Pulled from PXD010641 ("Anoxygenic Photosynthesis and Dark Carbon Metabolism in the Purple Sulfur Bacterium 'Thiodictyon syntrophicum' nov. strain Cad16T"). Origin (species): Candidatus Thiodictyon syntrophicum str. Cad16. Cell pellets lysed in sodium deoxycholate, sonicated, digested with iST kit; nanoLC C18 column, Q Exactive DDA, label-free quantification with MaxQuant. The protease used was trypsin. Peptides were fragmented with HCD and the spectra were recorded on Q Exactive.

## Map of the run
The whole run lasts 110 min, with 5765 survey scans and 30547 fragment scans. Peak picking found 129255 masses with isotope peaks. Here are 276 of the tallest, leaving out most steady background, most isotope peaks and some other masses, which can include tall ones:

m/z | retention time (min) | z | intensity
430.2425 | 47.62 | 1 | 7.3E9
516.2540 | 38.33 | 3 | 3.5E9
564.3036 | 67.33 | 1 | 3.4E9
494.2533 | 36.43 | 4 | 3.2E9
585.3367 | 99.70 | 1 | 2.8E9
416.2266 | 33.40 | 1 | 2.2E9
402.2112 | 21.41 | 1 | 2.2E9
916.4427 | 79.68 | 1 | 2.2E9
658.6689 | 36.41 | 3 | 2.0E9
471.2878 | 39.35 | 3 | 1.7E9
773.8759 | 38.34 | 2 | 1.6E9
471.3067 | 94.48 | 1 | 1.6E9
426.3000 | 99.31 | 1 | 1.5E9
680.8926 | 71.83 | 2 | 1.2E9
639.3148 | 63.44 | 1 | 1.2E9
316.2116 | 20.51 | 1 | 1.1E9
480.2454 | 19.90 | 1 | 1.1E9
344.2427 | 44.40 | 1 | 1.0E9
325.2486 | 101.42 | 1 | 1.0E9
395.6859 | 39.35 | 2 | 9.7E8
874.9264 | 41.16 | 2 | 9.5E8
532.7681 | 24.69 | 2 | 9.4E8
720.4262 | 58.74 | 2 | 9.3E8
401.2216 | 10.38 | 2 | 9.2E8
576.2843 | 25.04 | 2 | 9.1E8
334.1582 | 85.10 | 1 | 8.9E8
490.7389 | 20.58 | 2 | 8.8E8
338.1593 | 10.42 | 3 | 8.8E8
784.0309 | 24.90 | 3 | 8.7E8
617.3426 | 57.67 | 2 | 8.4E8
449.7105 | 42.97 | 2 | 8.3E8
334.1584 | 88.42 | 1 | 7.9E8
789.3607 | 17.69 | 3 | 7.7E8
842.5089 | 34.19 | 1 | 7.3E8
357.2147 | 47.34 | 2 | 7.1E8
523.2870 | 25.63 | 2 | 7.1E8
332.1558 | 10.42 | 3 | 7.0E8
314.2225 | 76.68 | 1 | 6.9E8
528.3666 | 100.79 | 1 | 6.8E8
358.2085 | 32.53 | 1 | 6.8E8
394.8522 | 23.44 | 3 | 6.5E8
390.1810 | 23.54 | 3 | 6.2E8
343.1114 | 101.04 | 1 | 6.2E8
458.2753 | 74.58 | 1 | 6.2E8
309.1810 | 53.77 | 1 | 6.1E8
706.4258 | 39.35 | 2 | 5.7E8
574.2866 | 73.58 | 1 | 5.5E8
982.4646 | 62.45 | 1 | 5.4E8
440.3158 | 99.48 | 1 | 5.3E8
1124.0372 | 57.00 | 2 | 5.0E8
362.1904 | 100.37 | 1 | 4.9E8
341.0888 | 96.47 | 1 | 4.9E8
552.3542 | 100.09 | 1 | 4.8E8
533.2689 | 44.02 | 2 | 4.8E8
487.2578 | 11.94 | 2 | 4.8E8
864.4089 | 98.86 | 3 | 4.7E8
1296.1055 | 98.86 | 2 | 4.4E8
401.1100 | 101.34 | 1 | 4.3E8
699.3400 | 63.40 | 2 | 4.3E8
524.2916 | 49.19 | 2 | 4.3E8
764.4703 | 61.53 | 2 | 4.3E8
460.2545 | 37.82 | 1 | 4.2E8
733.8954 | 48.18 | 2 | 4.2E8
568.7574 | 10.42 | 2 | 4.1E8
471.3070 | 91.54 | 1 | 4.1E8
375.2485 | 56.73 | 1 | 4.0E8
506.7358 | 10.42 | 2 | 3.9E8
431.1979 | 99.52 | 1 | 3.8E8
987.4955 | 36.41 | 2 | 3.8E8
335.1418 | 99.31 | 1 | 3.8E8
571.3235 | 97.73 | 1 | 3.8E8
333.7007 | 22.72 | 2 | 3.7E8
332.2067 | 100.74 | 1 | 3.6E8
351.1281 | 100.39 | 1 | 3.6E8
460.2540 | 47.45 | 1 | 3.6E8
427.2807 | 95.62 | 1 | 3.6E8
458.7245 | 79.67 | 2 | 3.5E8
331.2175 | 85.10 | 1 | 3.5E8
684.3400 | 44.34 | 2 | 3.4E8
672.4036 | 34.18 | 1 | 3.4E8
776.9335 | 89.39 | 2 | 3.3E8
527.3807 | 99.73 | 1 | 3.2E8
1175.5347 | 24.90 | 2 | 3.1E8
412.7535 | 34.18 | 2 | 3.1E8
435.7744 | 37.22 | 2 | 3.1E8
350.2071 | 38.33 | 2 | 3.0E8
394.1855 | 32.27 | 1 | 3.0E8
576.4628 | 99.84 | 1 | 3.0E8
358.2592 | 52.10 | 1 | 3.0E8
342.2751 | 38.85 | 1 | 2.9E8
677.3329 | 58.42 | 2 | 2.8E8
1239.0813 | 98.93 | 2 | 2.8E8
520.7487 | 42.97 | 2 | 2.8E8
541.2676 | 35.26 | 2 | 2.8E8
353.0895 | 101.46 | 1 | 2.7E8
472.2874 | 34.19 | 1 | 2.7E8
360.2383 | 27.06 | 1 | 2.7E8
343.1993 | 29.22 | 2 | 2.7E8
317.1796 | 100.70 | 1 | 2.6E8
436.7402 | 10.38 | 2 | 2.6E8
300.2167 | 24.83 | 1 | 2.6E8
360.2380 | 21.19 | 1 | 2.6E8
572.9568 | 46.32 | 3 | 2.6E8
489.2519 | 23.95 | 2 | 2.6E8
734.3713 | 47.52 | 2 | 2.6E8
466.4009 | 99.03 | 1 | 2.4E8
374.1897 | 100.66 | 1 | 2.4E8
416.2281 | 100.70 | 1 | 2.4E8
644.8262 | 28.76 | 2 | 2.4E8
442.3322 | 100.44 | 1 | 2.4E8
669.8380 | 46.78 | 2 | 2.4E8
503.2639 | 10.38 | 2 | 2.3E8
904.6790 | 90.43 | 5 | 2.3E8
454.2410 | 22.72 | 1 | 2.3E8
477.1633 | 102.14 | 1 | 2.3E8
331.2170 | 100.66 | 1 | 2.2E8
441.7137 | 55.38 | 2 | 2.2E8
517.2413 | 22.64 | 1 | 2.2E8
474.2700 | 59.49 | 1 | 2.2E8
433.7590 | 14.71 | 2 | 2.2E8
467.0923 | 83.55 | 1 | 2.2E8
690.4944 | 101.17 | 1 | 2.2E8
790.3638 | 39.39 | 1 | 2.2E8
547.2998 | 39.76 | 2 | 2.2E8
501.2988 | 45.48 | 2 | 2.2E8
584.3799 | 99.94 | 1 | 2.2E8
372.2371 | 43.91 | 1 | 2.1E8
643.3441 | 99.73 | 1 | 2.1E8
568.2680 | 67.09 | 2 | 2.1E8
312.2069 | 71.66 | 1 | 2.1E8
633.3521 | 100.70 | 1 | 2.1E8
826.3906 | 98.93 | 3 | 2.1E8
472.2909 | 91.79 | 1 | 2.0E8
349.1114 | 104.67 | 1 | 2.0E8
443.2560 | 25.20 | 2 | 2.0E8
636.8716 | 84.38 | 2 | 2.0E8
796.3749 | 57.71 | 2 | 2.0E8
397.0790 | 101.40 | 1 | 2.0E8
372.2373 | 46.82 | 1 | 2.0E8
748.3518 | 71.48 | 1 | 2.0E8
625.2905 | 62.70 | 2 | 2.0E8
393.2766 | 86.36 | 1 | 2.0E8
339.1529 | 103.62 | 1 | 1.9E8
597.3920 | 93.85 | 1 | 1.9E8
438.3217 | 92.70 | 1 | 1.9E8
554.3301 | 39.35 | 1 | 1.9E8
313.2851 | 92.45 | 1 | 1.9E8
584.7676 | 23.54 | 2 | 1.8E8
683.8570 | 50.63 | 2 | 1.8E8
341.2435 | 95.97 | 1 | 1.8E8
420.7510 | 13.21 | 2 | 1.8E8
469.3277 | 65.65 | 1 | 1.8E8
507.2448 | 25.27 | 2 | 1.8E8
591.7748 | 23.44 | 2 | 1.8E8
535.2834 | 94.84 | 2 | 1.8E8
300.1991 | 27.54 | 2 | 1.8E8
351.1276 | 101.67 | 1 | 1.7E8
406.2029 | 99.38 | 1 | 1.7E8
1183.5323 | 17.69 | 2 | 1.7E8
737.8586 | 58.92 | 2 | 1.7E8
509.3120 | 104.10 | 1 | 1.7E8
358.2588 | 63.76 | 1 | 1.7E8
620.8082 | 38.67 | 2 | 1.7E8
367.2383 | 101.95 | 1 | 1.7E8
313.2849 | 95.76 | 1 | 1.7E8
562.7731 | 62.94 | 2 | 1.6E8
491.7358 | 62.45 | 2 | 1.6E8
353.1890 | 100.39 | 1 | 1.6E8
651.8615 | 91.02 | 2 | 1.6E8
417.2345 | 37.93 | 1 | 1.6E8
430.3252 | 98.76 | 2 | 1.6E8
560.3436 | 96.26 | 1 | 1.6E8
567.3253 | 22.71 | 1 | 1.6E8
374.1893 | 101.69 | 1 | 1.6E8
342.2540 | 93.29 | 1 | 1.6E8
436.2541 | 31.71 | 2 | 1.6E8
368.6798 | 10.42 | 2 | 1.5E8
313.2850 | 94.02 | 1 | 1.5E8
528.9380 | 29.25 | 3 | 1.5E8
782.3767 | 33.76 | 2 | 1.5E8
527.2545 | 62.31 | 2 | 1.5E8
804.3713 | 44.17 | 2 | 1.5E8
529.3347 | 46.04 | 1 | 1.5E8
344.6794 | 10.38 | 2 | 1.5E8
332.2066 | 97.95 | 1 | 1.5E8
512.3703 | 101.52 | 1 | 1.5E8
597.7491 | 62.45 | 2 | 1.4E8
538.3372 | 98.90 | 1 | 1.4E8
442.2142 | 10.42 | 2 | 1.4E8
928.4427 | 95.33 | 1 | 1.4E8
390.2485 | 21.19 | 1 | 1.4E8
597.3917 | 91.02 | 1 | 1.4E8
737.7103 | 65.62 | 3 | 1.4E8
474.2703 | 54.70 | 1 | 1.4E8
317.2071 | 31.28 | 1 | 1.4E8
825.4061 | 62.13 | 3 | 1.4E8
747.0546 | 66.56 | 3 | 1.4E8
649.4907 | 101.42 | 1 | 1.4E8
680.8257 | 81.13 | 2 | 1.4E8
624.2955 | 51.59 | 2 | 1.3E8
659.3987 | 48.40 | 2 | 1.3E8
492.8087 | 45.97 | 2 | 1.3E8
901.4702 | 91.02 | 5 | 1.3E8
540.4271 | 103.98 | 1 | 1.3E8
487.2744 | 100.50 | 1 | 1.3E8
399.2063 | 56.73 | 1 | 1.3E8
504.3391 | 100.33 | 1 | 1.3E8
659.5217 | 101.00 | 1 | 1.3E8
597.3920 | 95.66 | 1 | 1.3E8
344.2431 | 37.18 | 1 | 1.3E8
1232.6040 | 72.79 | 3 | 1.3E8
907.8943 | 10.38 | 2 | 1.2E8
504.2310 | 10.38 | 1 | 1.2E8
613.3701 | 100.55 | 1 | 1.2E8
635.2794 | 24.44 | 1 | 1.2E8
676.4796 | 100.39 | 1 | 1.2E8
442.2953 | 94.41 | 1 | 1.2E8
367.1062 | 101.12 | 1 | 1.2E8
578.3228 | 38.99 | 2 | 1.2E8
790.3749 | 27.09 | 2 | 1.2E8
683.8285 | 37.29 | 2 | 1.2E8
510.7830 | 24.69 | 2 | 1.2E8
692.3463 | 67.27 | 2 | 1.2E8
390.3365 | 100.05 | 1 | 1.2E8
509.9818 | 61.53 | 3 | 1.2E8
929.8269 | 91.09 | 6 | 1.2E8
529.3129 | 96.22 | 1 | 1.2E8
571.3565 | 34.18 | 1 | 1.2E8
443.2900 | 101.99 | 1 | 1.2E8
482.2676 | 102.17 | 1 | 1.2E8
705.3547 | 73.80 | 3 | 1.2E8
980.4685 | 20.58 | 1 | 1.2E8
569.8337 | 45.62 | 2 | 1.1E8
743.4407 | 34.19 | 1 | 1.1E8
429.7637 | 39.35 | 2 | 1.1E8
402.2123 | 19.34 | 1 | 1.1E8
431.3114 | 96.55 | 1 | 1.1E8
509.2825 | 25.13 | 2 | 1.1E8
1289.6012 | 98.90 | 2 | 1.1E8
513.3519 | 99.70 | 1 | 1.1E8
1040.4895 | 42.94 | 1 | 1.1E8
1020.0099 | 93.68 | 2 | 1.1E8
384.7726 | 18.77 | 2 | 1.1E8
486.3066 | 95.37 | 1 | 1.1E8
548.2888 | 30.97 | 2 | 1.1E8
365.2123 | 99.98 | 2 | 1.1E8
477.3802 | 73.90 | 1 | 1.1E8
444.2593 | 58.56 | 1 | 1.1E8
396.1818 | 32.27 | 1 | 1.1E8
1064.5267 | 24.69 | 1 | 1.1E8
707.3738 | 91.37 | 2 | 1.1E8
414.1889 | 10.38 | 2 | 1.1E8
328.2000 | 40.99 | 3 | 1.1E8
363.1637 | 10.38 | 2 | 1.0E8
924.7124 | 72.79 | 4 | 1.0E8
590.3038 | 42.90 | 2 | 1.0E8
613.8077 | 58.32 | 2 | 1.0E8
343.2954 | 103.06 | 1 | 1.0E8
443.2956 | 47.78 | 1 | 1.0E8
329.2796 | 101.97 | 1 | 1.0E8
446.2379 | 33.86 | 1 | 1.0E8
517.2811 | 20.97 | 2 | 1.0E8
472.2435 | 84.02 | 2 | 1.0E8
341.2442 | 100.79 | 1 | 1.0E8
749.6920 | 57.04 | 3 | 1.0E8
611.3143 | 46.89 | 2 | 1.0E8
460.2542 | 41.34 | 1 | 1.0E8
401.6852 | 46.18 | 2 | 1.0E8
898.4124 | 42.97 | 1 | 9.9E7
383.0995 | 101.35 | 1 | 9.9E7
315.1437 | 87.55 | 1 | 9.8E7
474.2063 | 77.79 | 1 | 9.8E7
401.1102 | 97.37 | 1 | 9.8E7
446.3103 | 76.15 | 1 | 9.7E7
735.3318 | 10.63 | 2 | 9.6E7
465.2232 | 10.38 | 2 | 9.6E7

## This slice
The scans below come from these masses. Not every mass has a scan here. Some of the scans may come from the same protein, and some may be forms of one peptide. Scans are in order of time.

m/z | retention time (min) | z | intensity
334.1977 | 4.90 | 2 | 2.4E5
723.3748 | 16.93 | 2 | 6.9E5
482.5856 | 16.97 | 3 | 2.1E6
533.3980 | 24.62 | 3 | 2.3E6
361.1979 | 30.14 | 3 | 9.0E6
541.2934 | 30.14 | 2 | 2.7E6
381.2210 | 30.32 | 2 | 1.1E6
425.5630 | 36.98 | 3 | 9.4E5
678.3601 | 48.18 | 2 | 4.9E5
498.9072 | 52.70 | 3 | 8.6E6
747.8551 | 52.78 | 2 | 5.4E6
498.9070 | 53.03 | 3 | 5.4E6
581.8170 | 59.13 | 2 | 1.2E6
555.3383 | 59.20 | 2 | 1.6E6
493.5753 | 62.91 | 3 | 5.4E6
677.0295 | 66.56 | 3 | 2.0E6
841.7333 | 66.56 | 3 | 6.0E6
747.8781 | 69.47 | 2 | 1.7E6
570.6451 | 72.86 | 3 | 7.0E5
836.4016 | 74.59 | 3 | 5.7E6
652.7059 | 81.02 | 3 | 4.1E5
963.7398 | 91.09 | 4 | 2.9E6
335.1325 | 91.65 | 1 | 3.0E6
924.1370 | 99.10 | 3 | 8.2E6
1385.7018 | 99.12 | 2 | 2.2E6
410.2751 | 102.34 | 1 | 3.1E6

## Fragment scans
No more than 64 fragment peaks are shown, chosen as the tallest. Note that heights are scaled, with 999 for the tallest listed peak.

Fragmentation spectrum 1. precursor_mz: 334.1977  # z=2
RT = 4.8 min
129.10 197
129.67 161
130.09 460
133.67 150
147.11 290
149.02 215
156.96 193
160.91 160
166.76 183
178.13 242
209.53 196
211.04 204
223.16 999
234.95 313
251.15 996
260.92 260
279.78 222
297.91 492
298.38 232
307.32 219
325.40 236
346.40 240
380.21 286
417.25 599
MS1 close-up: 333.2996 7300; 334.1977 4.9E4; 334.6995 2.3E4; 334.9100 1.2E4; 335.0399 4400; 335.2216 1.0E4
Peak annotations: 147.11 = y1, 417.25 = y5, 251.15 = b2, 129.10 = y1-H2O, 130.09 = y1-NH3, 223.16 = a2
Peptide call: HLAAGAK (favoured, 70%)
From: Glyceraldehyde-3-phosphate dehydrogenase (THSYN_04820, A0A2K8U5N0, Candidatus Thiodictyon), if the peptide is right

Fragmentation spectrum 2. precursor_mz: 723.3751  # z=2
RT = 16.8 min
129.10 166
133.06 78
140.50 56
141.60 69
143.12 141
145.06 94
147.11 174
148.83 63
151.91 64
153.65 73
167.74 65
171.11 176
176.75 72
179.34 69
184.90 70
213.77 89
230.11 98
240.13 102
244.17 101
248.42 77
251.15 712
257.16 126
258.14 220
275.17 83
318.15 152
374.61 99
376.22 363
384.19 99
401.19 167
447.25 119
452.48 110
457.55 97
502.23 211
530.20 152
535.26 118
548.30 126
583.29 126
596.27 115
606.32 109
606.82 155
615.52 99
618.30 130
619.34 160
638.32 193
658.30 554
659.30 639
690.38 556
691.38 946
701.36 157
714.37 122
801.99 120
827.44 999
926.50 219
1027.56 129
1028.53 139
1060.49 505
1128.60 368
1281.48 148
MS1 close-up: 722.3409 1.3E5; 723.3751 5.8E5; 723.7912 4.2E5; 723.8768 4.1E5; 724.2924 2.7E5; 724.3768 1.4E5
Peak annotations: 147.11 = y1, 275.17 = y2, 376.22 = y3, 447.25 = y4, 548.30 = y5, 619.34 = y6, 690.38 = y7, 827.44 = y8, 926.50 = y9, 1027.56 = y10, 1128.60 = y11, 638.32 = y12^2, 171.11 = b2, 318.15 = b3, 129.10 = y1-H2O, 257.16 = y2-H2O, 258.14 = y2-NH3, 606.32 = y12-CH4SO^2, 401.19 = b4-H2O, 502.23 = b5-H2O, 143.12 = a2, 691.38 = precursor-CH4SO^2, 714.37 = precursor-H2O^2, 230.11 = int TQ, 606.82 = y12-CH4SO^2 M+1
Peptide call: GLM[Oxidation]TTVHAATATQK (secure, 99%)
From: Glyceraldehyde-3-phosphate dehydrogenase (THSYN_04820, A0A2K8U5N0, Candidatus Thiodictyon)

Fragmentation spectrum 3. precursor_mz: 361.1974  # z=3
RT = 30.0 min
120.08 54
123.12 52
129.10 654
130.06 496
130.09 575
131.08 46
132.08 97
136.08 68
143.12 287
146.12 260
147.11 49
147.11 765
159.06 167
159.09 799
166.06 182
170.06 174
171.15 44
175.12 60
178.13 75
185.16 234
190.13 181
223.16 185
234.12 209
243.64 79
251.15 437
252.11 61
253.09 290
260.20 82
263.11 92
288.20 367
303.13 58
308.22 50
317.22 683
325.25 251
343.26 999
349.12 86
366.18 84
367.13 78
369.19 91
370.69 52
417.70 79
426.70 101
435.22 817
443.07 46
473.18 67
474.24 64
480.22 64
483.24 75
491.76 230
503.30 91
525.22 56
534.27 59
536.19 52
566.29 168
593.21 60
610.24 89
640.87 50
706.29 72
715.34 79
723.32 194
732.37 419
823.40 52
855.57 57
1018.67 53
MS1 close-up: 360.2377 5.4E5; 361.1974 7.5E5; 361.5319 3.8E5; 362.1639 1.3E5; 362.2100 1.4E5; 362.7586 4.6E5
Peak annotations: 147.11 = y1, 260.20 = y2, 317.22 = y3, 503.30 = y4, 732.37 = y6, 435.22 = y7^2, 491.76 = y8^2, 129.10 = y1-H2O, 130.09 = y1-NH3, 243.64 = y4-NH3^2, 715.34 = y6-NH3, 426.70 = y7-NH3^2, 483.24 = y8-NH3^2, 185.16 = a2, 366.18 = int LHD, 367.13 = int HDN, 473.18 = int DNWG, 480.22 = int LHDN, 159.09 = Imm-W
Peptide call: VLHDNWGIK (secure, 99%)
From: Glyceraldehyde-3-phosphate dehydrogenase (THSYN_04820, A0A2K8U5N0, Candidatus Thiodictyon)

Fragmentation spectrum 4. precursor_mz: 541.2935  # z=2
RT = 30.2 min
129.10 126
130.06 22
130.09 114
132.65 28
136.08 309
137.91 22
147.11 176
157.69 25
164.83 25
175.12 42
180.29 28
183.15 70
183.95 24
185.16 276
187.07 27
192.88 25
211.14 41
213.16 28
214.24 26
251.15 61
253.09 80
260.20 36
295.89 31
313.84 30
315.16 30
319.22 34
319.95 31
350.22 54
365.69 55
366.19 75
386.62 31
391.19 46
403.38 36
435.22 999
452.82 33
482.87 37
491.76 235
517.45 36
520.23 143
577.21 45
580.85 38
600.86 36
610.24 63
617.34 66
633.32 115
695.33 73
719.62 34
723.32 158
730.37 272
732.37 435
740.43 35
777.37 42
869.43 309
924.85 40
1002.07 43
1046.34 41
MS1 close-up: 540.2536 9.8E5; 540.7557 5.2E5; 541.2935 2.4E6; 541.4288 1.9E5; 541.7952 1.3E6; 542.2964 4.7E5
Same neutral mass as scan 3, in a different charge state and at about the same time. Shared peaks include scan 3's y1, y2, y6, y7^2 and y8^2.
Peak annotations: 147.11 = y1, 260.20 = y2, 617.34 = y5, 732.37 = y6, 869.43 = y7, 435.22 = y7^2, 491.76 = y8^2, 213.16 = b2, 350.22 = b3, 129.10 = y1-H2O, 130.09 = y1-NH3, 185.16 = a2, 251.15 = int LH, 253.09 = int HD
Peptide call: VLHDNWGIK (secure, 99%)
From: Glyceraldehyde-3-phosphate dehydrogenase (THSYN_04820, A0A2K8U5N0, Candidatus Thiodictyon)
Further peaks fit a co-eluting peptide: EGYPLESER (2+), giving 175.12 = y1, 187.07 = b2, 391.19 = y3, 520.23 = y4, 633.32 = y5, 730.37 = y6

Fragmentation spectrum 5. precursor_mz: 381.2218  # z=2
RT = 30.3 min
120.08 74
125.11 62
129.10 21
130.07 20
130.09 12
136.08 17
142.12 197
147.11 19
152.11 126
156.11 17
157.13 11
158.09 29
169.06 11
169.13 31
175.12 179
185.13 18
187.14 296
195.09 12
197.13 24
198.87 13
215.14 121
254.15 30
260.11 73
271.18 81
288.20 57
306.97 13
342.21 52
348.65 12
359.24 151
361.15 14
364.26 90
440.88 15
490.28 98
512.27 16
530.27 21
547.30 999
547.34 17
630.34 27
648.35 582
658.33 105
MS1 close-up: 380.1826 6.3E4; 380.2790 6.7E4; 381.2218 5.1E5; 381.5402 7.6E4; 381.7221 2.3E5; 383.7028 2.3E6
Peak annotations: 175.12 = y1, 288.20 = y2, 359.24 = y3, 490.28 = y4, 547.30 = y5, 648.35 = y6, 215.14 = b2, 158.09 = y1-NH3, 271.18 = y2-NH3, 342.21 = y3-NH3, 530.27 = y5-NH3, 630.34 = y6-H2O, 197.13 = b2-H2O, 254.15 = b3-H2O, 187.14 = a2, 157.13 = int AL-CO, 185.13 = int AL, 260.11 = int GMA, 361.15 = int TGMA
Peptide call: LTGMALR (secure, 99%)
From: Glyceraldehyde-3-phosphate dehydrogenase (THSYN_04820, A0A2K8U5N0, Candidatus Thiodictyon)

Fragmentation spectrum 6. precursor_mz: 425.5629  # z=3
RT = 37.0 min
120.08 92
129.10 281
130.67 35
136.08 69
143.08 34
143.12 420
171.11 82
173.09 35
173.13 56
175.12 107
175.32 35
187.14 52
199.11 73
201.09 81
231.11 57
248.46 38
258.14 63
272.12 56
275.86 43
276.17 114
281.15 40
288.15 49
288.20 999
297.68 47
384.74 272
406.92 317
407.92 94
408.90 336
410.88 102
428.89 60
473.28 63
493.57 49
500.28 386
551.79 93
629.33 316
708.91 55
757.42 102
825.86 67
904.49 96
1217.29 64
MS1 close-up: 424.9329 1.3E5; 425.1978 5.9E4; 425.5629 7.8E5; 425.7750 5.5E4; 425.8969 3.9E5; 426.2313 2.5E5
Peak annotations: 175.12 = y1, 288.20 = y2, 500.28 = y4, 629.33 = y5, 757.42 = y6, 904.49 = y7, 171.11 = b2, 143.12 = a2, 143.08 = int AA, 173.09 = int AE-CO, 201.09 = int AE, 258.14 = int KE, 272.12 = int AAE, 276.17 = int FK, 120.08 = Imm-F
Peptide call: VAAEFKEPDLR (secure, 99%)
From: Chlorophyll synthesis pathway protein BchC (THSYN_31090, A0A2K8UJQ2, Candidatus Thiodictyon)

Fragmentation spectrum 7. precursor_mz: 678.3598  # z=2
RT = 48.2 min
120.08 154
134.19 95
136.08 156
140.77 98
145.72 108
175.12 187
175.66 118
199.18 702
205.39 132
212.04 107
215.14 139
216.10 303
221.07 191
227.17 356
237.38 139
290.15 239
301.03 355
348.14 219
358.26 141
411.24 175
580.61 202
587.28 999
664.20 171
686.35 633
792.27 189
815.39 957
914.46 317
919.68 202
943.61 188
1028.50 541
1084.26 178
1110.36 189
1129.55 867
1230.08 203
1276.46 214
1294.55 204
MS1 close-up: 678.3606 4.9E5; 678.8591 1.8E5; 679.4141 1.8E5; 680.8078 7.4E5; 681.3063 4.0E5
Peak annotations: 175.12 = y1, 290.15 = y2, 587.28 = y5, 686.35 = y6, 815.39 = y7, 914.46 = y8, 1028.50 = y9, 1129.55 = y10, 227.17 = b2, 199.18 = a2, 215.14 = int LT, 216.10 = int TN
Peptide call: ILTNVEVPAEDR (secure, 99%)
From: L-dopachrome isomerase (THSYN_03235, A0A2K8UGC6, Candidatus Thiodictyon)

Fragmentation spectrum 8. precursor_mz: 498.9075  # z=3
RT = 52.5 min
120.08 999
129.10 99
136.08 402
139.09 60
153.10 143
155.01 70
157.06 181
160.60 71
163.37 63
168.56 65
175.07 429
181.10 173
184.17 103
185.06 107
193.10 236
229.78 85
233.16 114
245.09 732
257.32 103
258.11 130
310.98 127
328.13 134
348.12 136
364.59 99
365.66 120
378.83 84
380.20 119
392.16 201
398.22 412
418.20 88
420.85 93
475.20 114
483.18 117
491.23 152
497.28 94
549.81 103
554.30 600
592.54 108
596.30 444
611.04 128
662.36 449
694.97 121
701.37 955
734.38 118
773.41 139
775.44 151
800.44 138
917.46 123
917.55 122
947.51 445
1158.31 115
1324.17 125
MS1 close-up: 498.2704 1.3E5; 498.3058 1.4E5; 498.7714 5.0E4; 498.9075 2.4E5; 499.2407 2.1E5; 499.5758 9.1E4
Peak annotations: 398.22 = y3, 497.28 = y4, 554.30 = y5, 701.37 = y6, 800.44 = y7, 947.51 = y8, 596.30 = y10^2, 129.10 = y1-H2O, 380.20 = y3-H2O, 185.06 = b2-H2O, 175.07 = a2, 245.09 = int PM[Oxidation], 392.16 = int PM[Oxidation]F, 491.23 = int PM[Oxidation]FV, 120.08 = Imm-F
Peptide call: DSTPM[Oxidation]FVFGVNHK (secure, 99%)
From: Glyceraldehyde-3-phosphate dehydrogenase (THSYN_04820, A0A2K8U5N0, Candidatus Thiodictyon)

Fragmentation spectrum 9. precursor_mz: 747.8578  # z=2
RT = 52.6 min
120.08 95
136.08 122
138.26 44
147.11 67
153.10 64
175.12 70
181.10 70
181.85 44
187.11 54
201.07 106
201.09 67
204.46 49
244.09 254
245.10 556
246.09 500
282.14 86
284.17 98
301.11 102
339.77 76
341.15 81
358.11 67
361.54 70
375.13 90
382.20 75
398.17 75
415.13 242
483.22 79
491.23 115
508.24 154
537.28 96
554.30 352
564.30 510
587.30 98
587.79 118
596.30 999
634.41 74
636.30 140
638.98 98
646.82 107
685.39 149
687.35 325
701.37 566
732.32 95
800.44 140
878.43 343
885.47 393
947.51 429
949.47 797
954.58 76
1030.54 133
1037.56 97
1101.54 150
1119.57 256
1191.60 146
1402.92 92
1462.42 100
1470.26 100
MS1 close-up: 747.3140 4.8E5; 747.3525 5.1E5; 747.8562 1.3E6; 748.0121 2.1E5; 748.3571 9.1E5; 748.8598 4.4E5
The same neutral mass as scan 8, in a different charge state and at about the same time. Recurring here: that scan's y5, y6, y7, y8 and y10^2.
Peak annotations: 147.11 = y1, 284.17 = y2, 554.30 = y5, 701.37 = y6, 800.44 = y7, 947.51 = y8, 1191.60 = y10, 596.30 = y10^2, 646.82 = y11^2, 537.28 = y5-NH3, 1030.54 = y9-CH4SO, 564.30 = y10-CH4SO^2, 587.79 = y10-NH3^2, 491.23 = int PM[Oxidation]FV, 120.08 = Imm-F
Peptide call: DSTPM[Oxidation]FVFGVNHK (secure, 99%)
From: Glyceraldehyde-3-phosphate dehydrogenase (THSYN_04820, A0A2K8U5N0, Candidatus Thiodictyon)
Further peaks fit a co-eluting peptide: MNEGLAEIQDM[Oxidation]VK (2+), giving 246.09 = b2, 375.13 = b3, 508.24 = y4, 636.30 = y5, 878.43 = y7, 949.47 = y8, 1119.57 = y10

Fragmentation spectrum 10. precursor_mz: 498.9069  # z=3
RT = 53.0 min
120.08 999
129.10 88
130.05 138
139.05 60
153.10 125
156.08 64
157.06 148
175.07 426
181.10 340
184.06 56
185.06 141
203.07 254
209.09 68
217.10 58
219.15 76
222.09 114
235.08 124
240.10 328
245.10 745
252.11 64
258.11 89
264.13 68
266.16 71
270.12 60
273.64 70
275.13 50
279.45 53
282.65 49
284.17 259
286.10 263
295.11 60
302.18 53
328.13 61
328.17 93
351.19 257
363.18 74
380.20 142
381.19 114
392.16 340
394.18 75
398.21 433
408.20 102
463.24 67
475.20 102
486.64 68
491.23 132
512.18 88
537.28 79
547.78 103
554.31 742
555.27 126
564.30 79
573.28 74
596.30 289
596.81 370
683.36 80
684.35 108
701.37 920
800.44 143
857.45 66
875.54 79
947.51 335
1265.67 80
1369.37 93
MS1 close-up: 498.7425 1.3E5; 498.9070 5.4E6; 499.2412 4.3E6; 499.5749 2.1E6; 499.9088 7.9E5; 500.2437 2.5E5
Same precursor as scan 8. Recurring here: that scan's y3, y5, y6, y7, y8 and y10^2.
Peak annotations: 284.17 = y2, 398.21 = y3, 554.31 = y5, 701.37 = y6, 351.19 = y6^2, 800.44 = y7, 947.51 = y8, 547.78 = y9^2, 596.30 = y10^2, 203.07 = b2, 129.10 = y1-H2O, 266.16 = y2-H2O, 380.20 = y3-H2O, 381.19 = y3-NH3, 537.28 = y5-NH3, 684.35 = y6-NH3, 564.30 = y10-CH4SO^2, 185.06 = b2-H2O, 286.10 = b3-H2O, 175.07 = a2, 217.10 = int PM[Oxidation]-CO, 245.10 = int PM[Oxidation], 252.11 = int NH, 295.11 = int M[Oxidation]F, 392.16 = int PM[Oxidation]F, 394.18 = int M[Oxidation]FV, 408.20 = int GVNH, 491.23 = int PM[Oxidation]FV, 120.08 = Imm-F, 596.81 = y10^2 M+1
Peptide call: DSTPM[Oxidation]FVFGVNHK (secure, 99%)
From: Glyceraldehyde-3-phosphate dehydrogenase (THSYN_04820, A0A2K8U5N0, Candidatus Thiodictyon)

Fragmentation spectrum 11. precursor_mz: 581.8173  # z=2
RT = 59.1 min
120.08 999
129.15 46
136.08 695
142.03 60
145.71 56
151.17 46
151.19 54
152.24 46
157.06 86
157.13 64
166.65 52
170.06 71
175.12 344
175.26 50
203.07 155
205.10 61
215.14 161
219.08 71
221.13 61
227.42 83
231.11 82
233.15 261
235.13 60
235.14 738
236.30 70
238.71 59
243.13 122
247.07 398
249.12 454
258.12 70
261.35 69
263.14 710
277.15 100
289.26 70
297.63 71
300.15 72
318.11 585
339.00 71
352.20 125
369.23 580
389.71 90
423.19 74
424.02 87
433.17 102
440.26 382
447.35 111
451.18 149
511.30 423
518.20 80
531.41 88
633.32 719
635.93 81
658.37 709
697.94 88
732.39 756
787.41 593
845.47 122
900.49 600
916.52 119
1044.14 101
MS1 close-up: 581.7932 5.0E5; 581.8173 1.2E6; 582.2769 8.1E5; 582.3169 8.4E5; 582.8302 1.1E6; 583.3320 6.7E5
Peak annotations: 175.12 = y1, 369.23 = y3, 440.26 = y4, 511.30 = y5, 658.37 = y6, 787.41 = y7, 900.49 = y8, 263.14 = b2, 352.20 = y3-NH3, 235.14 = a2, 215.14 = int IE-CO, 243.13 = int IE, 277.15 = int YI, 120.08 = Imm-F, 136.08 = Imm-Y
Peptide call: VYIEFAAPPR (secure, 99%)
From: L-dopachrome isomerase (THSYN_03235, A0A2K8UGC6, Candidatus Thiodictyon)

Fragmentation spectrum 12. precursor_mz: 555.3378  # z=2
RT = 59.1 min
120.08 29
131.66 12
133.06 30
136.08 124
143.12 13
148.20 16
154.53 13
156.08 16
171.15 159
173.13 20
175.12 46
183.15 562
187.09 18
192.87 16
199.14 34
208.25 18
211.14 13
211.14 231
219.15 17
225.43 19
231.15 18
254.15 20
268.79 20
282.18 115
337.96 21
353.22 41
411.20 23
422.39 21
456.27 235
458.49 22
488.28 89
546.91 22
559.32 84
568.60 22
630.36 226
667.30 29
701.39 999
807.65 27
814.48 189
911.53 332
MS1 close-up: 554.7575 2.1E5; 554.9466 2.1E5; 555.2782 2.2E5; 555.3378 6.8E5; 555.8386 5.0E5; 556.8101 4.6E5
Peak annotations: 175.12 = y1, 488.28 = y4, 559.32 = y5, 630.36 = y6, 701.39 = y7, 814.48 = y8, 911.53 = y9, 456.27 = y9^2, 199.14 = b2, 171.15 = a2, 183.15 = int PI-CO, 211.14 = int PI, 282.18 = int PIA, 353.22 = int PIAA
Peptide call: VVPIAAALAER (secure, 99%)
From: Chlorophyll synthesis pathway protein BchC (THSYN_31090, A0A2K8UJQ2, Candidatus Thiodictyon)

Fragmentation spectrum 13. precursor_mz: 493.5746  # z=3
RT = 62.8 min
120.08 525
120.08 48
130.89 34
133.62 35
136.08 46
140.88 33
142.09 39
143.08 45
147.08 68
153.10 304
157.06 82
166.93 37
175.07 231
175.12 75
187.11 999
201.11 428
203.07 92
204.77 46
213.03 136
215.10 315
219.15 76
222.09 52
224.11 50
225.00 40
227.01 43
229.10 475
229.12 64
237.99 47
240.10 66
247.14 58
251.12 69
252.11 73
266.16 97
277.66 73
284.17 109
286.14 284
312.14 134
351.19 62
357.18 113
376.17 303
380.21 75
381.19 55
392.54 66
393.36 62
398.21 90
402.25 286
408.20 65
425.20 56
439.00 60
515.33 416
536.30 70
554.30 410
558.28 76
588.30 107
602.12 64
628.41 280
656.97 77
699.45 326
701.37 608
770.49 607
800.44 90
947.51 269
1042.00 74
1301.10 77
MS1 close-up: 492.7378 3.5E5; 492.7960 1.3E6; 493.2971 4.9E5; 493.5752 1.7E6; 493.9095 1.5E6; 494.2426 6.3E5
Compared with scan 10, this peptide measures about 16.00 Da lighter. Shared peaks include scan 10's b2, y2, y3, y5, y6, y6^2, y7 and y8. Moved by the same mass, divided by the ion's charge: that scan's y10^2 to 588.30.
Peak annotations: 284.17 = y2, 398.21 = y3, 554.30 = y5, 277.66 = y5^2, 701.37 = y6, 351.19 = y6^2, 800.44 = y7, 947.51 = y8, 588.30 = y10^2, 392.54 = y10^3, 203.07 = b2, 266.16 = y2-H2O, 380.21 = y3-H2O, 381.19 = y3-NH3, 175.07 = a2, 286.14 = int STP, 376.17 = int PMF, 408.20 = int GVNH, 120.08 = Imm-F
Peptide call: DSTPMFVFGVNHK (secure, 99%)
From: Glyceraldehyde-3-phosphate dehydrogenase (THSYN_04820, A0A2K8U5N0, Candidatus Thiodictyon)

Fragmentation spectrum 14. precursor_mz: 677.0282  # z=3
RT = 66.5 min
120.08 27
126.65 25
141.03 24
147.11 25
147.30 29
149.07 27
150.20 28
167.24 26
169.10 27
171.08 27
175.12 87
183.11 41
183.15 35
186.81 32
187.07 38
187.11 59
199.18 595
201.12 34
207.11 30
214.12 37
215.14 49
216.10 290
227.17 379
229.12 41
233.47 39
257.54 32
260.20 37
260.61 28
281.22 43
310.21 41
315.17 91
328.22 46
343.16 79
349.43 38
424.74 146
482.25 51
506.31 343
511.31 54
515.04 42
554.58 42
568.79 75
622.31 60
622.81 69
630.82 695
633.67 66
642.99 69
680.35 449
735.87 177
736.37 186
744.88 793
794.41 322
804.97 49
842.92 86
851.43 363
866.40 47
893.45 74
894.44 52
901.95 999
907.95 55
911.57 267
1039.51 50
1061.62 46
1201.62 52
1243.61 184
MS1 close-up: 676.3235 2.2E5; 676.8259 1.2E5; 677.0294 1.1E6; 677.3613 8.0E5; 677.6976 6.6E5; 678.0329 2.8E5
Peak annotations: 175.12 = y1, 506.31 = y4, 424.74 = y7^2, 482.25 = y8^2, 630.82 = y11^2, 680.35 = y12^2, 744.88 = y13^2, 794.41 = y14^2, 851.43 = y15^2, 901.95 = y16^2, 227.17 = b2, 328.22 = b3, 1243.61 = y11-NH3, 622.31 = y11-NH3^2, 735.87 = y13-H2O^2, 842.92 = y15-NH3^2, 310.21 = b3-H2O, 199.18 = a2, 169.10 = int PA, 187.07 = int AD, 201.12 = int VE-CO, 214.12 = int NV, 215.14 = int LT, 216.10 = int TN, 229.12 = int VE, 315.17 = int TNV, 343.16 = int NVE, 120.08 = Imm-F, 622.81 = y11-NH3^2 M+1, 736.37 = y13-H2O^2 M+1
Peptide call: ILTNVEVPAEDRADLFAR (secure, 99%)
From: L-dopachrome isomerase (THSYN_03235, A0A2K8UGC6, Candidatus Thiodictyon)

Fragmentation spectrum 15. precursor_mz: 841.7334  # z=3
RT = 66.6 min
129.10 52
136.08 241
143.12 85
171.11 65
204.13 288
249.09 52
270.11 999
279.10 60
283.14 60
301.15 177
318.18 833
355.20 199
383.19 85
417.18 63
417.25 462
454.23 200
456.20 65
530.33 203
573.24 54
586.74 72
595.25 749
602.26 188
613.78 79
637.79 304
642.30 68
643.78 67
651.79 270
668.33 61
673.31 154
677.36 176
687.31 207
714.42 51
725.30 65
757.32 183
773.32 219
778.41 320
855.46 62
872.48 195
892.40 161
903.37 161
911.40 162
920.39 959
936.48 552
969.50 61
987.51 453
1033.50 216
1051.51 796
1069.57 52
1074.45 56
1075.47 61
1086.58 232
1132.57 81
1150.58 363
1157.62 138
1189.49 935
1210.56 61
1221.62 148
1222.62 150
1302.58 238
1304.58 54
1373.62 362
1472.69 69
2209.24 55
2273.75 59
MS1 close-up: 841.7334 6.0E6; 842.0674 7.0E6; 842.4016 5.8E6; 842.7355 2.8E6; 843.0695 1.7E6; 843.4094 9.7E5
Peak annotations: 204.13 = y2, 318.18 = y3, 417.25 = y4, 530.33 = y5, 677.36 = y6, 778.41 = y7, 936.48 = y9, 1051.51 = y10, 1150.58 = y11, 1221.62 = y12, 279.10 = b2, 602.26 = b5, 773.32 = b7, 920.39 = b8, 1189.49 = b11, 595.25 = b11^2, 1302.58 = b12, 651.79 = b12^2, 1373.62 = b13, 687.31 = b13^2, 1472.69 = b14, 129.10 = y1-H2O, 301.15 = y3-NH3, 714.42 = y7-CH4SO, 872.48 = y9-CH4SO, 987.51 = y10-CH4SO, 1033.50 = y10-H2O, 1086.58 = y11-CH4SO, 1132.57 = y11-H2O, 1157.62 = y12-CH4SO, 903.37 = b8-NH3, 586.74 = b11-NH3^2, 892.40 = a8, 143.12 = int AV-CO, 171.11 = int AV, 249.09 = int TM[Oxidation], 270.11 = int PGD, 383.19 = int PGDI, 417.18 = int FPGD, 454.23 = int PGDIA, 456.20 = int HGNF, 136.08 = Imm-Y, 1222.62 = y12 M+1
Peptide call: YDSVHGNFPGDIAVDGTTM[Oxidation]IVNGK (secure, 99%)
From: Glyceraldehyde-3-phosphate dehydrogenase (THSYN_04820, A0A2K8U5N0, Candidatus Thiodictyon)

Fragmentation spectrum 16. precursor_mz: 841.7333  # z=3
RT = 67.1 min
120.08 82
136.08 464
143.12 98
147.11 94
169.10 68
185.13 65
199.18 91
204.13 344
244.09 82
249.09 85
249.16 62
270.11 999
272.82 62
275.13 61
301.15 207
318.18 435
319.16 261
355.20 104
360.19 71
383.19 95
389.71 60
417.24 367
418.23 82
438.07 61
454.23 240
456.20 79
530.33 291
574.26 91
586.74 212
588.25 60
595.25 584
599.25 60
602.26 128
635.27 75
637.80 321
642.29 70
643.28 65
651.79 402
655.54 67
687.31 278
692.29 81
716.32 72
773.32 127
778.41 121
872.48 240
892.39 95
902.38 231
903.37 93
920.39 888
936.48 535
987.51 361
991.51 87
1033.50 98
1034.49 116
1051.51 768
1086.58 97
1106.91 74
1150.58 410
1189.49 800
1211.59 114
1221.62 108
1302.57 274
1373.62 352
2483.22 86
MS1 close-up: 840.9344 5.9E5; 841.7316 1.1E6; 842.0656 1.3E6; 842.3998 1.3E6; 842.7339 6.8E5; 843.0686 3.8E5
The same precursor as scan 15. Shared peaks include that scan's y3, y4, y5, y7, y9, y10, y11 and y12.
Peak annotations: 147.11 = y1, 204.13 = y2, 318.18 = y3, 417.24 = y4, 530.33 = y5, 778.41 = y7, 389.71 = y7^2, 936.48 = y9, 1051.51 = y10, 1150.58 = y11, 1221.62 = y12, 602.26 = b5, 773.32 = b7, 920.39 = b8, 1189.49 = b11, 595.25 = b11^2, 1302.57 = b12, 651.79 = b12^2, 1373.62 = b13, 687.31 = b13^2, 301.15 = y3-NH3, 872.48 = y9-CH4SO, 987.51 = y10-CH4SO, 1033.50 = y10-H2O, 1034.49 = y10-NH3, 1086.58 = y11-CH4SO, 902.38 = b8-H2O, 903.37 = b8-NH3, 586.74 = b11-NH3^2, 574.26 = a5, 892.39 = a8, 185.13 = int IA, 249.09 = int TM[Oxidation], 270.11 = int PGD, 360.19 = int M[Oxidation]IV, 383.19 = int PGDI, 454.23 = int PGDIA, 456.20 = int HGNF, 120.08 = Imm-F, 136.08 = Imm-Y
Peptide call: YDSVHGNFPGDIAVDGTTM[Oxidation]IVNGK (secure, 99%)
From: Glyceraldehyde-3-phosphate dehydrogenase (THSYN_04820, A0A2K8U5N0, Candidatus Thiodictyon)

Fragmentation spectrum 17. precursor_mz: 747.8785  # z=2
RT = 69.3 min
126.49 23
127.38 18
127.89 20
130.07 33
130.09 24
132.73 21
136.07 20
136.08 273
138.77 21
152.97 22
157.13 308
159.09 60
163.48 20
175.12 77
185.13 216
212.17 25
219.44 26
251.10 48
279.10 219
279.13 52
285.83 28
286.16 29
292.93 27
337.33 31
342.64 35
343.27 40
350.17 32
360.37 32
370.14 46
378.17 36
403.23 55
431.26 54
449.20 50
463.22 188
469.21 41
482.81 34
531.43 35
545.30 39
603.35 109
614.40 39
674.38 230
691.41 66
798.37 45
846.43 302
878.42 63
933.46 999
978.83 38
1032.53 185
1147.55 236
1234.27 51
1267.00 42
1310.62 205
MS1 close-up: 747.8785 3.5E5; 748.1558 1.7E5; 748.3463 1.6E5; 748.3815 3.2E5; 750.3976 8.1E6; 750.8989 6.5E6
Peak annotations: 175.12 = y1, 403.23 = y3, 603.35 = y5, 674.38 = y6, 846.43 = y8, 933.46 = y9, 1032.53 = y10, 1147.55 = y11, 1310.62 = y12, 185.13 = b2, 463.22 = b4, 157.13 = a2, 251.10 = int YD-CO, 279.10 = int YD, 378.17 = int YDV, 136.08 = Imm-Y
Peptide call: AIYDVSGDASLLDR (secure, 99%)
From: Chlorophyll synthesis pathway protein BchC (THSYN_31090, A0A2K8UJQ2, Candidatus Thiodictyon)

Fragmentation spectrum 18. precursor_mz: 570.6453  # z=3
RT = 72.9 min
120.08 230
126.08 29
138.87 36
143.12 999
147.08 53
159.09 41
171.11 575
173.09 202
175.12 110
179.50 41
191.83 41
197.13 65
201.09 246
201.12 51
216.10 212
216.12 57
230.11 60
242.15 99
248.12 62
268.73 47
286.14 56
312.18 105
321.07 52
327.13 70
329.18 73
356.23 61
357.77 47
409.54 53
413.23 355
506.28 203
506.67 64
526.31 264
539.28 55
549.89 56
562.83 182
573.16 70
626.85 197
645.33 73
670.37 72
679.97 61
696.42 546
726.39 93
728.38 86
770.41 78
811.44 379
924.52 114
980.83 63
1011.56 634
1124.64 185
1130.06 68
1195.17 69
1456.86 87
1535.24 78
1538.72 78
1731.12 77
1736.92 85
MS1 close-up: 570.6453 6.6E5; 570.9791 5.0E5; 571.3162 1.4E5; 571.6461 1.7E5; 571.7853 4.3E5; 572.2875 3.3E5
Peak annotations: 175.12 = y1, 312.18 = y2, 413.23 = y3, 526.31 = y4, 696.42 = y6, 811.44 = y7, 924.52 = y8, 1011.56 = y9, 506.28 = y9^2, 1124.64 = y10, 562.83 = y10^2, 626.85 = y12^2, 670.37 = y13^2, 770.41 = y15^2, 171.11 = b2, 242.15 = b3, 143.12 = a2, 173.09 = int AE-CO, 201.09 = int AE, 201.12 = int LS, 216.10 = int SGA, 286.14 = int LDG, 329.18 = int SGAL
Peptide call: GLAESGALSLDGLITHR (secure, 99%)
From: Chlorophyll synthesis pathway protein BchC (THSYN_31090, A0A2K8UJQ2, Candidatus Thiodictyon)

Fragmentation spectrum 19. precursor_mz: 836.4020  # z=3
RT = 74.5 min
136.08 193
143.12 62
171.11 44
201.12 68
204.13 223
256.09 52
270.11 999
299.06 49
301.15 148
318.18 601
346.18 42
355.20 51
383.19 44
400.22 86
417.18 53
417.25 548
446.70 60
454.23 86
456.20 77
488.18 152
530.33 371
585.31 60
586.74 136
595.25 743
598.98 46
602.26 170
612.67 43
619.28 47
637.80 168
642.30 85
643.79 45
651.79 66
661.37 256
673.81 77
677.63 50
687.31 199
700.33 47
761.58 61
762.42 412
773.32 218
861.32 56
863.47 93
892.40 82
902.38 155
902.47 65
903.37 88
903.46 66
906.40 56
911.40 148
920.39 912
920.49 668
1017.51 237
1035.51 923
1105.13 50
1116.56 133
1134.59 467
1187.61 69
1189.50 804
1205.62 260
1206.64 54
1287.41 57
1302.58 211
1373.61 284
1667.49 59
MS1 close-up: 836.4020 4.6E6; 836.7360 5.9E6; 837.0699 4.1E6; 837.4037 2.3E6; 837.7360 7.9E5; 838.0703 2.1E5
Compared with scan 16, this peptide measures about 15.99 Da lighter. Recurring here: scan 16's b12, b12^2, b13, b13^2, y2, y3, y4 and y5. Moved by the same mass: scan 16's y7 to 762.42, y9 to 920.49, y10 to 1035.51, y11 to 1134.59, y12 to 1205.62.
Peak annotations: 204.13 = y2, 318.18 = y3, 417.25 = y4, 530.33 = y5, 661.37 = y6, 762.42 = y7, 863.47 = y8, 920.49 = y9, 1035.51 = y10, 1134.59 = y11, 1205.62 = y12, 602.26 = b5, 773.32 = b7, 920.39 = b8, 1189.50 = b11, 595.25 = b11^2, 1302.58 = b12, 651.79 = b12^2, 1373.61 = b13, 687.31 = b13^2, 301.15 = y3-NH3, 400.22 = y4-NH3, 902.47 = y9-H2O, 903.46 = y9-NH3, 1017.51 = y10-H2O, 1187.61 = y12-H2O, 902.38 = b8-H2O, 903.37 = b8-NH3, 892.40 = a8, 143.12 = int AV-CO, 171.11 = int AV, 270.11 = int PGD, 346.18 = int TMI, 383.19 = int PGDI, 417.18 = int FPGD, 454.23 = int PGDIA, 456.20 = int HGNF, 136.08 = Imm-Y
Peptide call: YDSVHGNFPGDIAVDGTTMIVNGK (secure, 99%)
From: Glyceraldehyde-3-phosphate dehydrogenase (THSYN_04820, A0A2K8U5N0, Candidatus Thiodictyon)

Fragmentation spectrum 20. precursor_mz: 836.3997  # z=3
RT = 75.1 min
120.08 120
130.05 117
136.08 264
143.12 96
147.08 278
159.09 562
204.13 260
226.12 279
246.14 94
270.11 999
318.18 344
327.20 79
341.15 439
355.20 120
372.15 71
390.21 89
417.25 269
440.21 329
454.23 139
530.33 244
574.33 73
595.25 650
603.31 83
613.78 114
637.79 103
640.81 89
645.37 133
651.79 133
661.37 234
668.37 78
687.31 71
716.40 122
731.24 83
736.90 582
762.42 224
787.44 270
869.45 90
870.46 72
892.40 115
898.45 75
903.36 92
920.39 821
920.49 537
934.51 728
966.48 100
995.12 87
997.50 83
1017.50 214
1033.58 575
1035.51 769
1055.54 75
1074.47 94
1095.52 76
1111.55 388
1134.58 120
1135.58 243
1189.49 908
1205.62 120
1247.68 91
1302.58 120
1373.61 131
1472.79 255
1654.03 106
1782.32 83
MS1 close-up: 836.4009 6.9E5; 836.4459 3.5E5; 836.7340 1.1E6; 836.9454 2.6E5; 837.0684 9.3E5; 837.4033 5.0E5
The same precursor as scan 19. Shared peaks include that scan's y4, y5, y6, y7, y9, y10, y11 and y12.
Peak annotations: 204.13 = y2, 318.18 = y3, 417.25 = y4, 530.33 = y5, 661.37 = y6, 762.42 = y7, 920.49 = y9, 1035.51 = y10, 1134.58 = y11, 1205.62 = y12, 603.31 = y12^2, 920.39 = b8, 1074.47 = b10, 1189.49 = b11, 595.25 = b11^2, 1302.58 = b12, 651.79 = b12^2, 1373.61 = b13, 687.31 = b13^2, 1095.52 = b21^2, 1017.50 = y10-H2O, 903.36 = b8-NH3, 892.40 = a8, 270.11 = int PGD, 327.20 = int IVN, 454.23 = int PGDIA, 120.08 = Imm-F, 136.08 = Imm-Y
Peptide call: YDSVHGNFPGDIAVDGTTMIVNGK (secure, 99%)
From: Glyceraldehyde-3-phosphate dehydrogenase (THSYN_04820, A0A2K8U5N0, Candidatus Thiodictyon)

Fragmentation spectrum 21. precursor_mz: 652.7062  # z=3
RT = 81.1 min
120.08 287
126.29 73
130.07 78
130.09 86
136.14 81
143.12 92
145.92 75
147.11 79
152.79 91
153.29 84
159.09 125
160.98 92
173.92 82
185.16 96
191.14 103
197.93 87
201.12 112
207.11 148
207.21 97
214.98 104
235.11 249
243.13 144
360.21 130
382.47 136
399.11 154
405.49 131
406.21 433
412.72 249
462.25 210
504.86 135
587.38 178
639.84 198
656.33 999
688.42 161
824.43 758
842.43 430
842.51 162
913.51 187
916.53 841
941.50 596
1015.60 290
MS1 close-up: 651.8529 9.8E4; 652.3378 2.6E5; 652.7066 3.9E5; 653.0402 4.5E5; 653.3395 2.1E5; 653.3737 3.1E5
Peak annotations: 147.11 = y1, 587.38 = y5, 688.42 = y6, 916.53 = y8, 1015.60 = y9, 656.33 = b6, 842.43 = b8, 941.50 = b9, 130.09 = y1-NH3, 120.08 = b2-NH3^2, 824.43 = b8-H2O, 412.72 = b8-H2O^2, 462.25 = b9-H2O^2, 913.51 = a9, 201.12 = int TV, 243.13 = int EL
Peptide call: RVPTSDVSVVDLTVELVK (probable, 90%)
From: Glyceraldehyde-3-phosphate dehydrogenase (THSYN_04820, A0A2K8U5N0, Candidatus Thiodictyon)

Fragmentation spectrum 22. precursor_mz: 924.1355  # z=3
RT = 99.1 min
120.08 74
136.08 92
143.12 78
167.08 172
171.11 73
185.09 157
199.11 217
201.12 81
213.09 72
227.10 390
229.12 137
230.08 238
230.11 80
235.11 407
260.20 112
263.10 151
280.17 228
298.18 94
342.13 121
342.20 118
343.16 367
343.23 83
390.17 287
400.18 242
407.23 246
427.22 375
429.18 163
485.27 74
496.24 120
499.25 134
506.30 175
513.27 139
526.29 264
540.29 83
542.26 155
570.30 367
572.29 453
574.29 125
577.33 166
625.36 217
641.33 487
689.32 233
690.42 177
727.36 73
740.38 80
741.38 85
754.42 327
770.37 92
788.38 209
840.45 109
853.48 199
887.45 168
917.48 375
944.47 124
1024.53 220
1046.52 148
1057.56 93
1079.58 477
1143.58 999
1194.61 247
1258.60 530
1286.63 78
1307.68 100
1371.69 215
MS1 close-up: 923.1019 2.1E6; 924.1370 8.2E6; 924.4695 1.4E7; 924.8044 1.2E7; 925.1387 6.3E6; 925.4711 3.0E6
Peak annotations: 260.20 = y2, 407.23 = y3, 570.30 = y4, 641.33 = y5, 754.42 = y6, 917.48 = y7, 1046.52 = y8, 1143.58 = y9, 572.29 = y9^2, 1258.60 = y10, 1371.69 = y11, 263.10 = b2, 689.32 = b6, 788.38 = b7, 887.45 = b8, 944.47 = b9, 1057.56 = b10, 1286.63 = b12, 343.23 = y3-CH4SO, 506.30 = y4-CH4SO, 577.33 = y5-CH4SO, 690.42 = y6-CH4SO, 853.48 = y7-CH4SO, 1079.58 = y9-CH4SO, 540.29 = y9-CH4SO^2, 1194.61 = y10-CH4SO, 1307.68 = y11-CH4SO, 429.18 = b4-H2O, 542.26 = b5-H2O, 770.37 = b7-H2O, 235.11 = a2, 143.12 = int GI-CO, 167.08 = int PS-H2O, 171.11 = int GI, 185.09 = int PS, 199.11 = int PE-CO, 201.12 = int SI, 213.09 = int DP, 227.10 = int PE, 229.12 = int EV, 230.08 = int ND, 280.17 = int PSI-H2O, 298.18 = int PSI, 342.13 = int DPE, 342.20 = int IEV, 343.16 = int IND, 390.17 = int PEY, 400.18 = int GIND, 427.22 = int PSIE, 526.29 = int PSIEV, 574.29 = int PEYLA, 625.36 = int PSIEVV, 120.08 = Imm-F, 136.08 = Imm-Y
Peptide call: DFPSIEVVGINDLLDPEYLAYM[Oxidation]LK (secure, 99%)
From: Glyceraldehyde-3-phosphate dehydrogenase (THSYN_04820, A0A2K8U5N0, Candidatus Thiodictyon)

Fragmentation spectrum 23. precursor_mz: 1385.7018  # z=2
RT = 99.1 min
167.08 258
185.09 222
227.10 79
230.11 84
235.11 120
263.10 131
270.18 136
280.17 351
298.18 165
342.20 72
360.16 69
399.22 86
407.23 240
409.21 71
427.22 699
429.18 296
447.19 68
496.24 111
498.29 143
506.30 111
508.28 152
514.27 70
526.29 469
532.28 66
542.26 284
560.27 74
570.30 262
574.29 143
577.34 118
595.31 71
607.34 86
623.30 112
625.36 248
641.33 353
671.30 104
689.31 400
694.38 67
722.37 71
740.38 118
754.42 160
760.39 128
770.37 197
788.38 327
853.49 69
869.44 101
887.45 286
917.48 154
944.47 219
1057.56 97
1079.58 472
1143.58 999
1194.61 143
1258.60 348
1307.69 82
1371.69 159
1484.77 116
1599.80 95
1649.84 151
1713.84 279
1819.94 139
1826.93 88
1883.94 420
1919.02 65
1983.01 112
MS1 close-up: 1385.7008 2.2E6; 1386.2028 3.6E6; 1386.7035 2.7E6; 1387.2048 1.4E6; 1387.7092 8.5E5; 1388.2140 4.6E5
Same neutral mass as scan 22, at another charge and at about the same time. Shared peaks include that scan's y3, y4, y5, y6, y7, y9, y10 and y11.
Peak annotations: 407.23 = y3, 570.30 = y4, 641.33 = y5, 754.42 = y6, 917.48 = y7, 1143.58 = y9, 1258.60 = y10, 1371.69 = y11, 1484.77 = y12, 1599.80 = y13, 1713.84 = y14, 1826.93 = y15, 1883.94 = y16, 1983.01 = y17, 263.10 = b2, 360.16 = b3, 447.19 = b4, 560.27 = b5, 689.31 = b6, 788.38 = b7, 887.45 = b8, 944.47 = b9, 1057.56 = b10, 506.30 = y4-CH4SO, 577.34 = y5-CH4SO, 853.49 = y7-CH4SO, 1079.58 = y9-CH4SO, 1194.61 = y10-CH4SO, 1307.69 = y11-CH4SO, 1649.84 = y14-CH4SO, 1819.94 = y16-CH4SO, 1919.02 = y17-CH4SO, 429.18 = b4-H2O, 542.26 = b5-H2O, 671.30 = b6-H2O, 770.37 = b7-H2O, 869.44 = b8-H2O, 235.11 = a2, 532.28 = a5, 760.39 = a7, 167.08 = int PS-H2O, 185.09 = int PS, 227.10 = int PE, 270.18 = int VGI, 280.17 = int PSI-H2O, 298.18 = int PSI, 342.20 = int IEV, 427.22 = int PSIE, 526.29 = int PSIEV, 574.29 = int PEYLA, 625.36 = int PSIEVV
Peptide call: DFPSIEVVGINDLLDPEYLAYM[Oxidation]LK (secure, 99%)
From: Glyceraldehyde-3-phosphate dehydrogenase (THSYN_04820, A0A2K8U5N0, Candidatus Thiodictyon)

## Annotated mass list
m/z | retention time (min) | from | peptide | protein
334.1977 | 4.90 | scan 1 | HLAAGAK (uncertain) | Glyceraldehyde-3-phosphate dehydrogenase (A0A2K8U5N0), if the peptide is right
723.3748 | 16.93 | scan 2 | GLM[Oxidation]TTVHAATATQK | Glyceraldehyde-3-phosphate dehydrogenase (A0A2K8U5N0)
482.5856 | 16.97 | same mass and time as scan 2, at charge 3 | GLM[Oxidation]TTVHAATATQK | Glyceraldehyde-3-phosphate dehydrogenase (A0A2K8U5N0)
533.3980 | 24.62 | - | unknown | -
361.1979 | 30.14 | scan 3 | VLHDNWGIK | Glyceraldehyde-3-phosphate dehydrogenase (A0A2K8U5N0)
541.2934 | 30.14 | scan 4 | VLHDNWGIK | Glyceraldehyde-3-phosphate dehydrogenase (A0A2K8U5N0)
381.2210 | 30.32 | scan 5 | LTGMALR | Glyceraldehyde-3-phosphate dehydrogenase (A0A2K8U5N0)
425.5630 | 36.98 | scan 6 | VAAEFKEPDLR | Chlorophyll synthesis pathway protein BchC (A0A2K8UJQ2)
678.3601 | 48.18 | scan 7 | ILTNVEVPAEDR | L-dopachrome isomerase (A0A2K8UGC6)
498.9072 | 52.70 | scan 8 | DSTPM[Oxidation]FVFGVNHK | Glyceraldehyde-3-phosphate dehydrogenase (A0A2K8U5N0)
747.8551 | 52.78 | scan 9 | DSTPM[Oxidation]FVFGVNHK | Glyceraldehyde-3-phosphate dehydrogenase (A0A2K8U5N0)
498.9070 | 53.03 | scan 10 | DSTPM[Oxidation]FVFGVNHK | Glyceraldehyde-3-phosphate dehydrogenase (A0A2K8U5N0)
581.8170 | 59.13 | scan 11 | VYIEFAAPPR | L-dopachrome isomerase (A0A2K8UGC6)
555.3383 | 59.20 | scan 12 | VVPIAAALAER | Chlorophyll synthesis pathway protein BchC (A0A2K8UJQ2)
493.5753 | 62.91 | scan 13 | DSTPMFVFGVNHK | Glyceraldehyde-3-phosphate dehydrogenase (A0A2K8U5N0)
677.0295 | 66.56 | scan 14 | ILTNVEVPAEDRADLFAR | L-dopachrome isomerase (A0A2K8UGC6)
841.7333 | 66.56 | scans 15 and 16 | YDSVHGNFPGDIAVDGTTM[Oxidation]IVNGK | Glyceraldehyde-3-phosphate dehydrogenase (A0A2K8U5N0)
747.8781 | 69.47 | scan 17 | AIYDVSGDASLLDR | Chlorophyll synthesis pathway protein BchC (A0A2K8UJQ2)
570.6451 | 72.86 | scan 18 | GLAESGALSLDGLITHR | Chlorophyll synthesis pathway protein BchC (A0A2K8UJQ2)
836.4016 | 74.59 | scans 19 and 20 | YDSVHGNFPGDIAVDGTTMIVNGK | Glyceraldehyde-3-phosphate dehydrogenase (A0A2K8U5N0)
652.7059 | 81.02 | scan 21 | RVPTSDVSVVDLTVELVK | Glyceraldehyde-3-phosphate dehydrogenase (A0A2K8U5N0)
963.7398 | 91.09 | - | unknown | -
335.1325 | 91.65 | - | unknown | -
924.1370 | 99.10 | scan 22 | DFPSIEVVGINDLLDPEYLAYM[Oxidation]LK | Glyceraldehyde-3-phosphate dehydrogenase (A0A2K8U5N0)
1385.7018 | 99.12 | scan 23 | DFPSIEVVGINDLLDPEYLAYM[Oxidation]LK | Glyceraldehyde-3-phosphate dehydrogenase (A0A2K8U5N0)
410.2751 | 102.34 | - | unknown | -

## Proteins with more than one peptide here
- Scans 2, 3, 4, 5, 8, 9, 10, 13, 15, 16, 19, 20, 21, 22 and 23: 7 peptides of Glyceraldehyde-3-phosphate dehydrogenase (THSYN_04820, A0A2K8U5N0, Candidatus Thiodictyon). These scans cover residues 24-71, 126-138, 162-170, 172-185 and 227-250 of its 333 residues. Scan 1 may belong here too.
- Scans 6, 12, 17 and 18: 4 peptides of Chlorophyll synthesis pathway protein BchC (THSYN_31090, A0A2K8UJQ2, Candidatus Thiodictyon). These scans cover residues 115-125, 203-216, 253-263 and 267-283 of its 313 residues.
- Scans 7, 11 and 14: 3 peptides of L-dopachrome isomerase (THSYN_03235, A0A2K8UGC6, Candidatus Thiodictyon). These scans cover residues 6-23 and 95-104 of its 114 residues.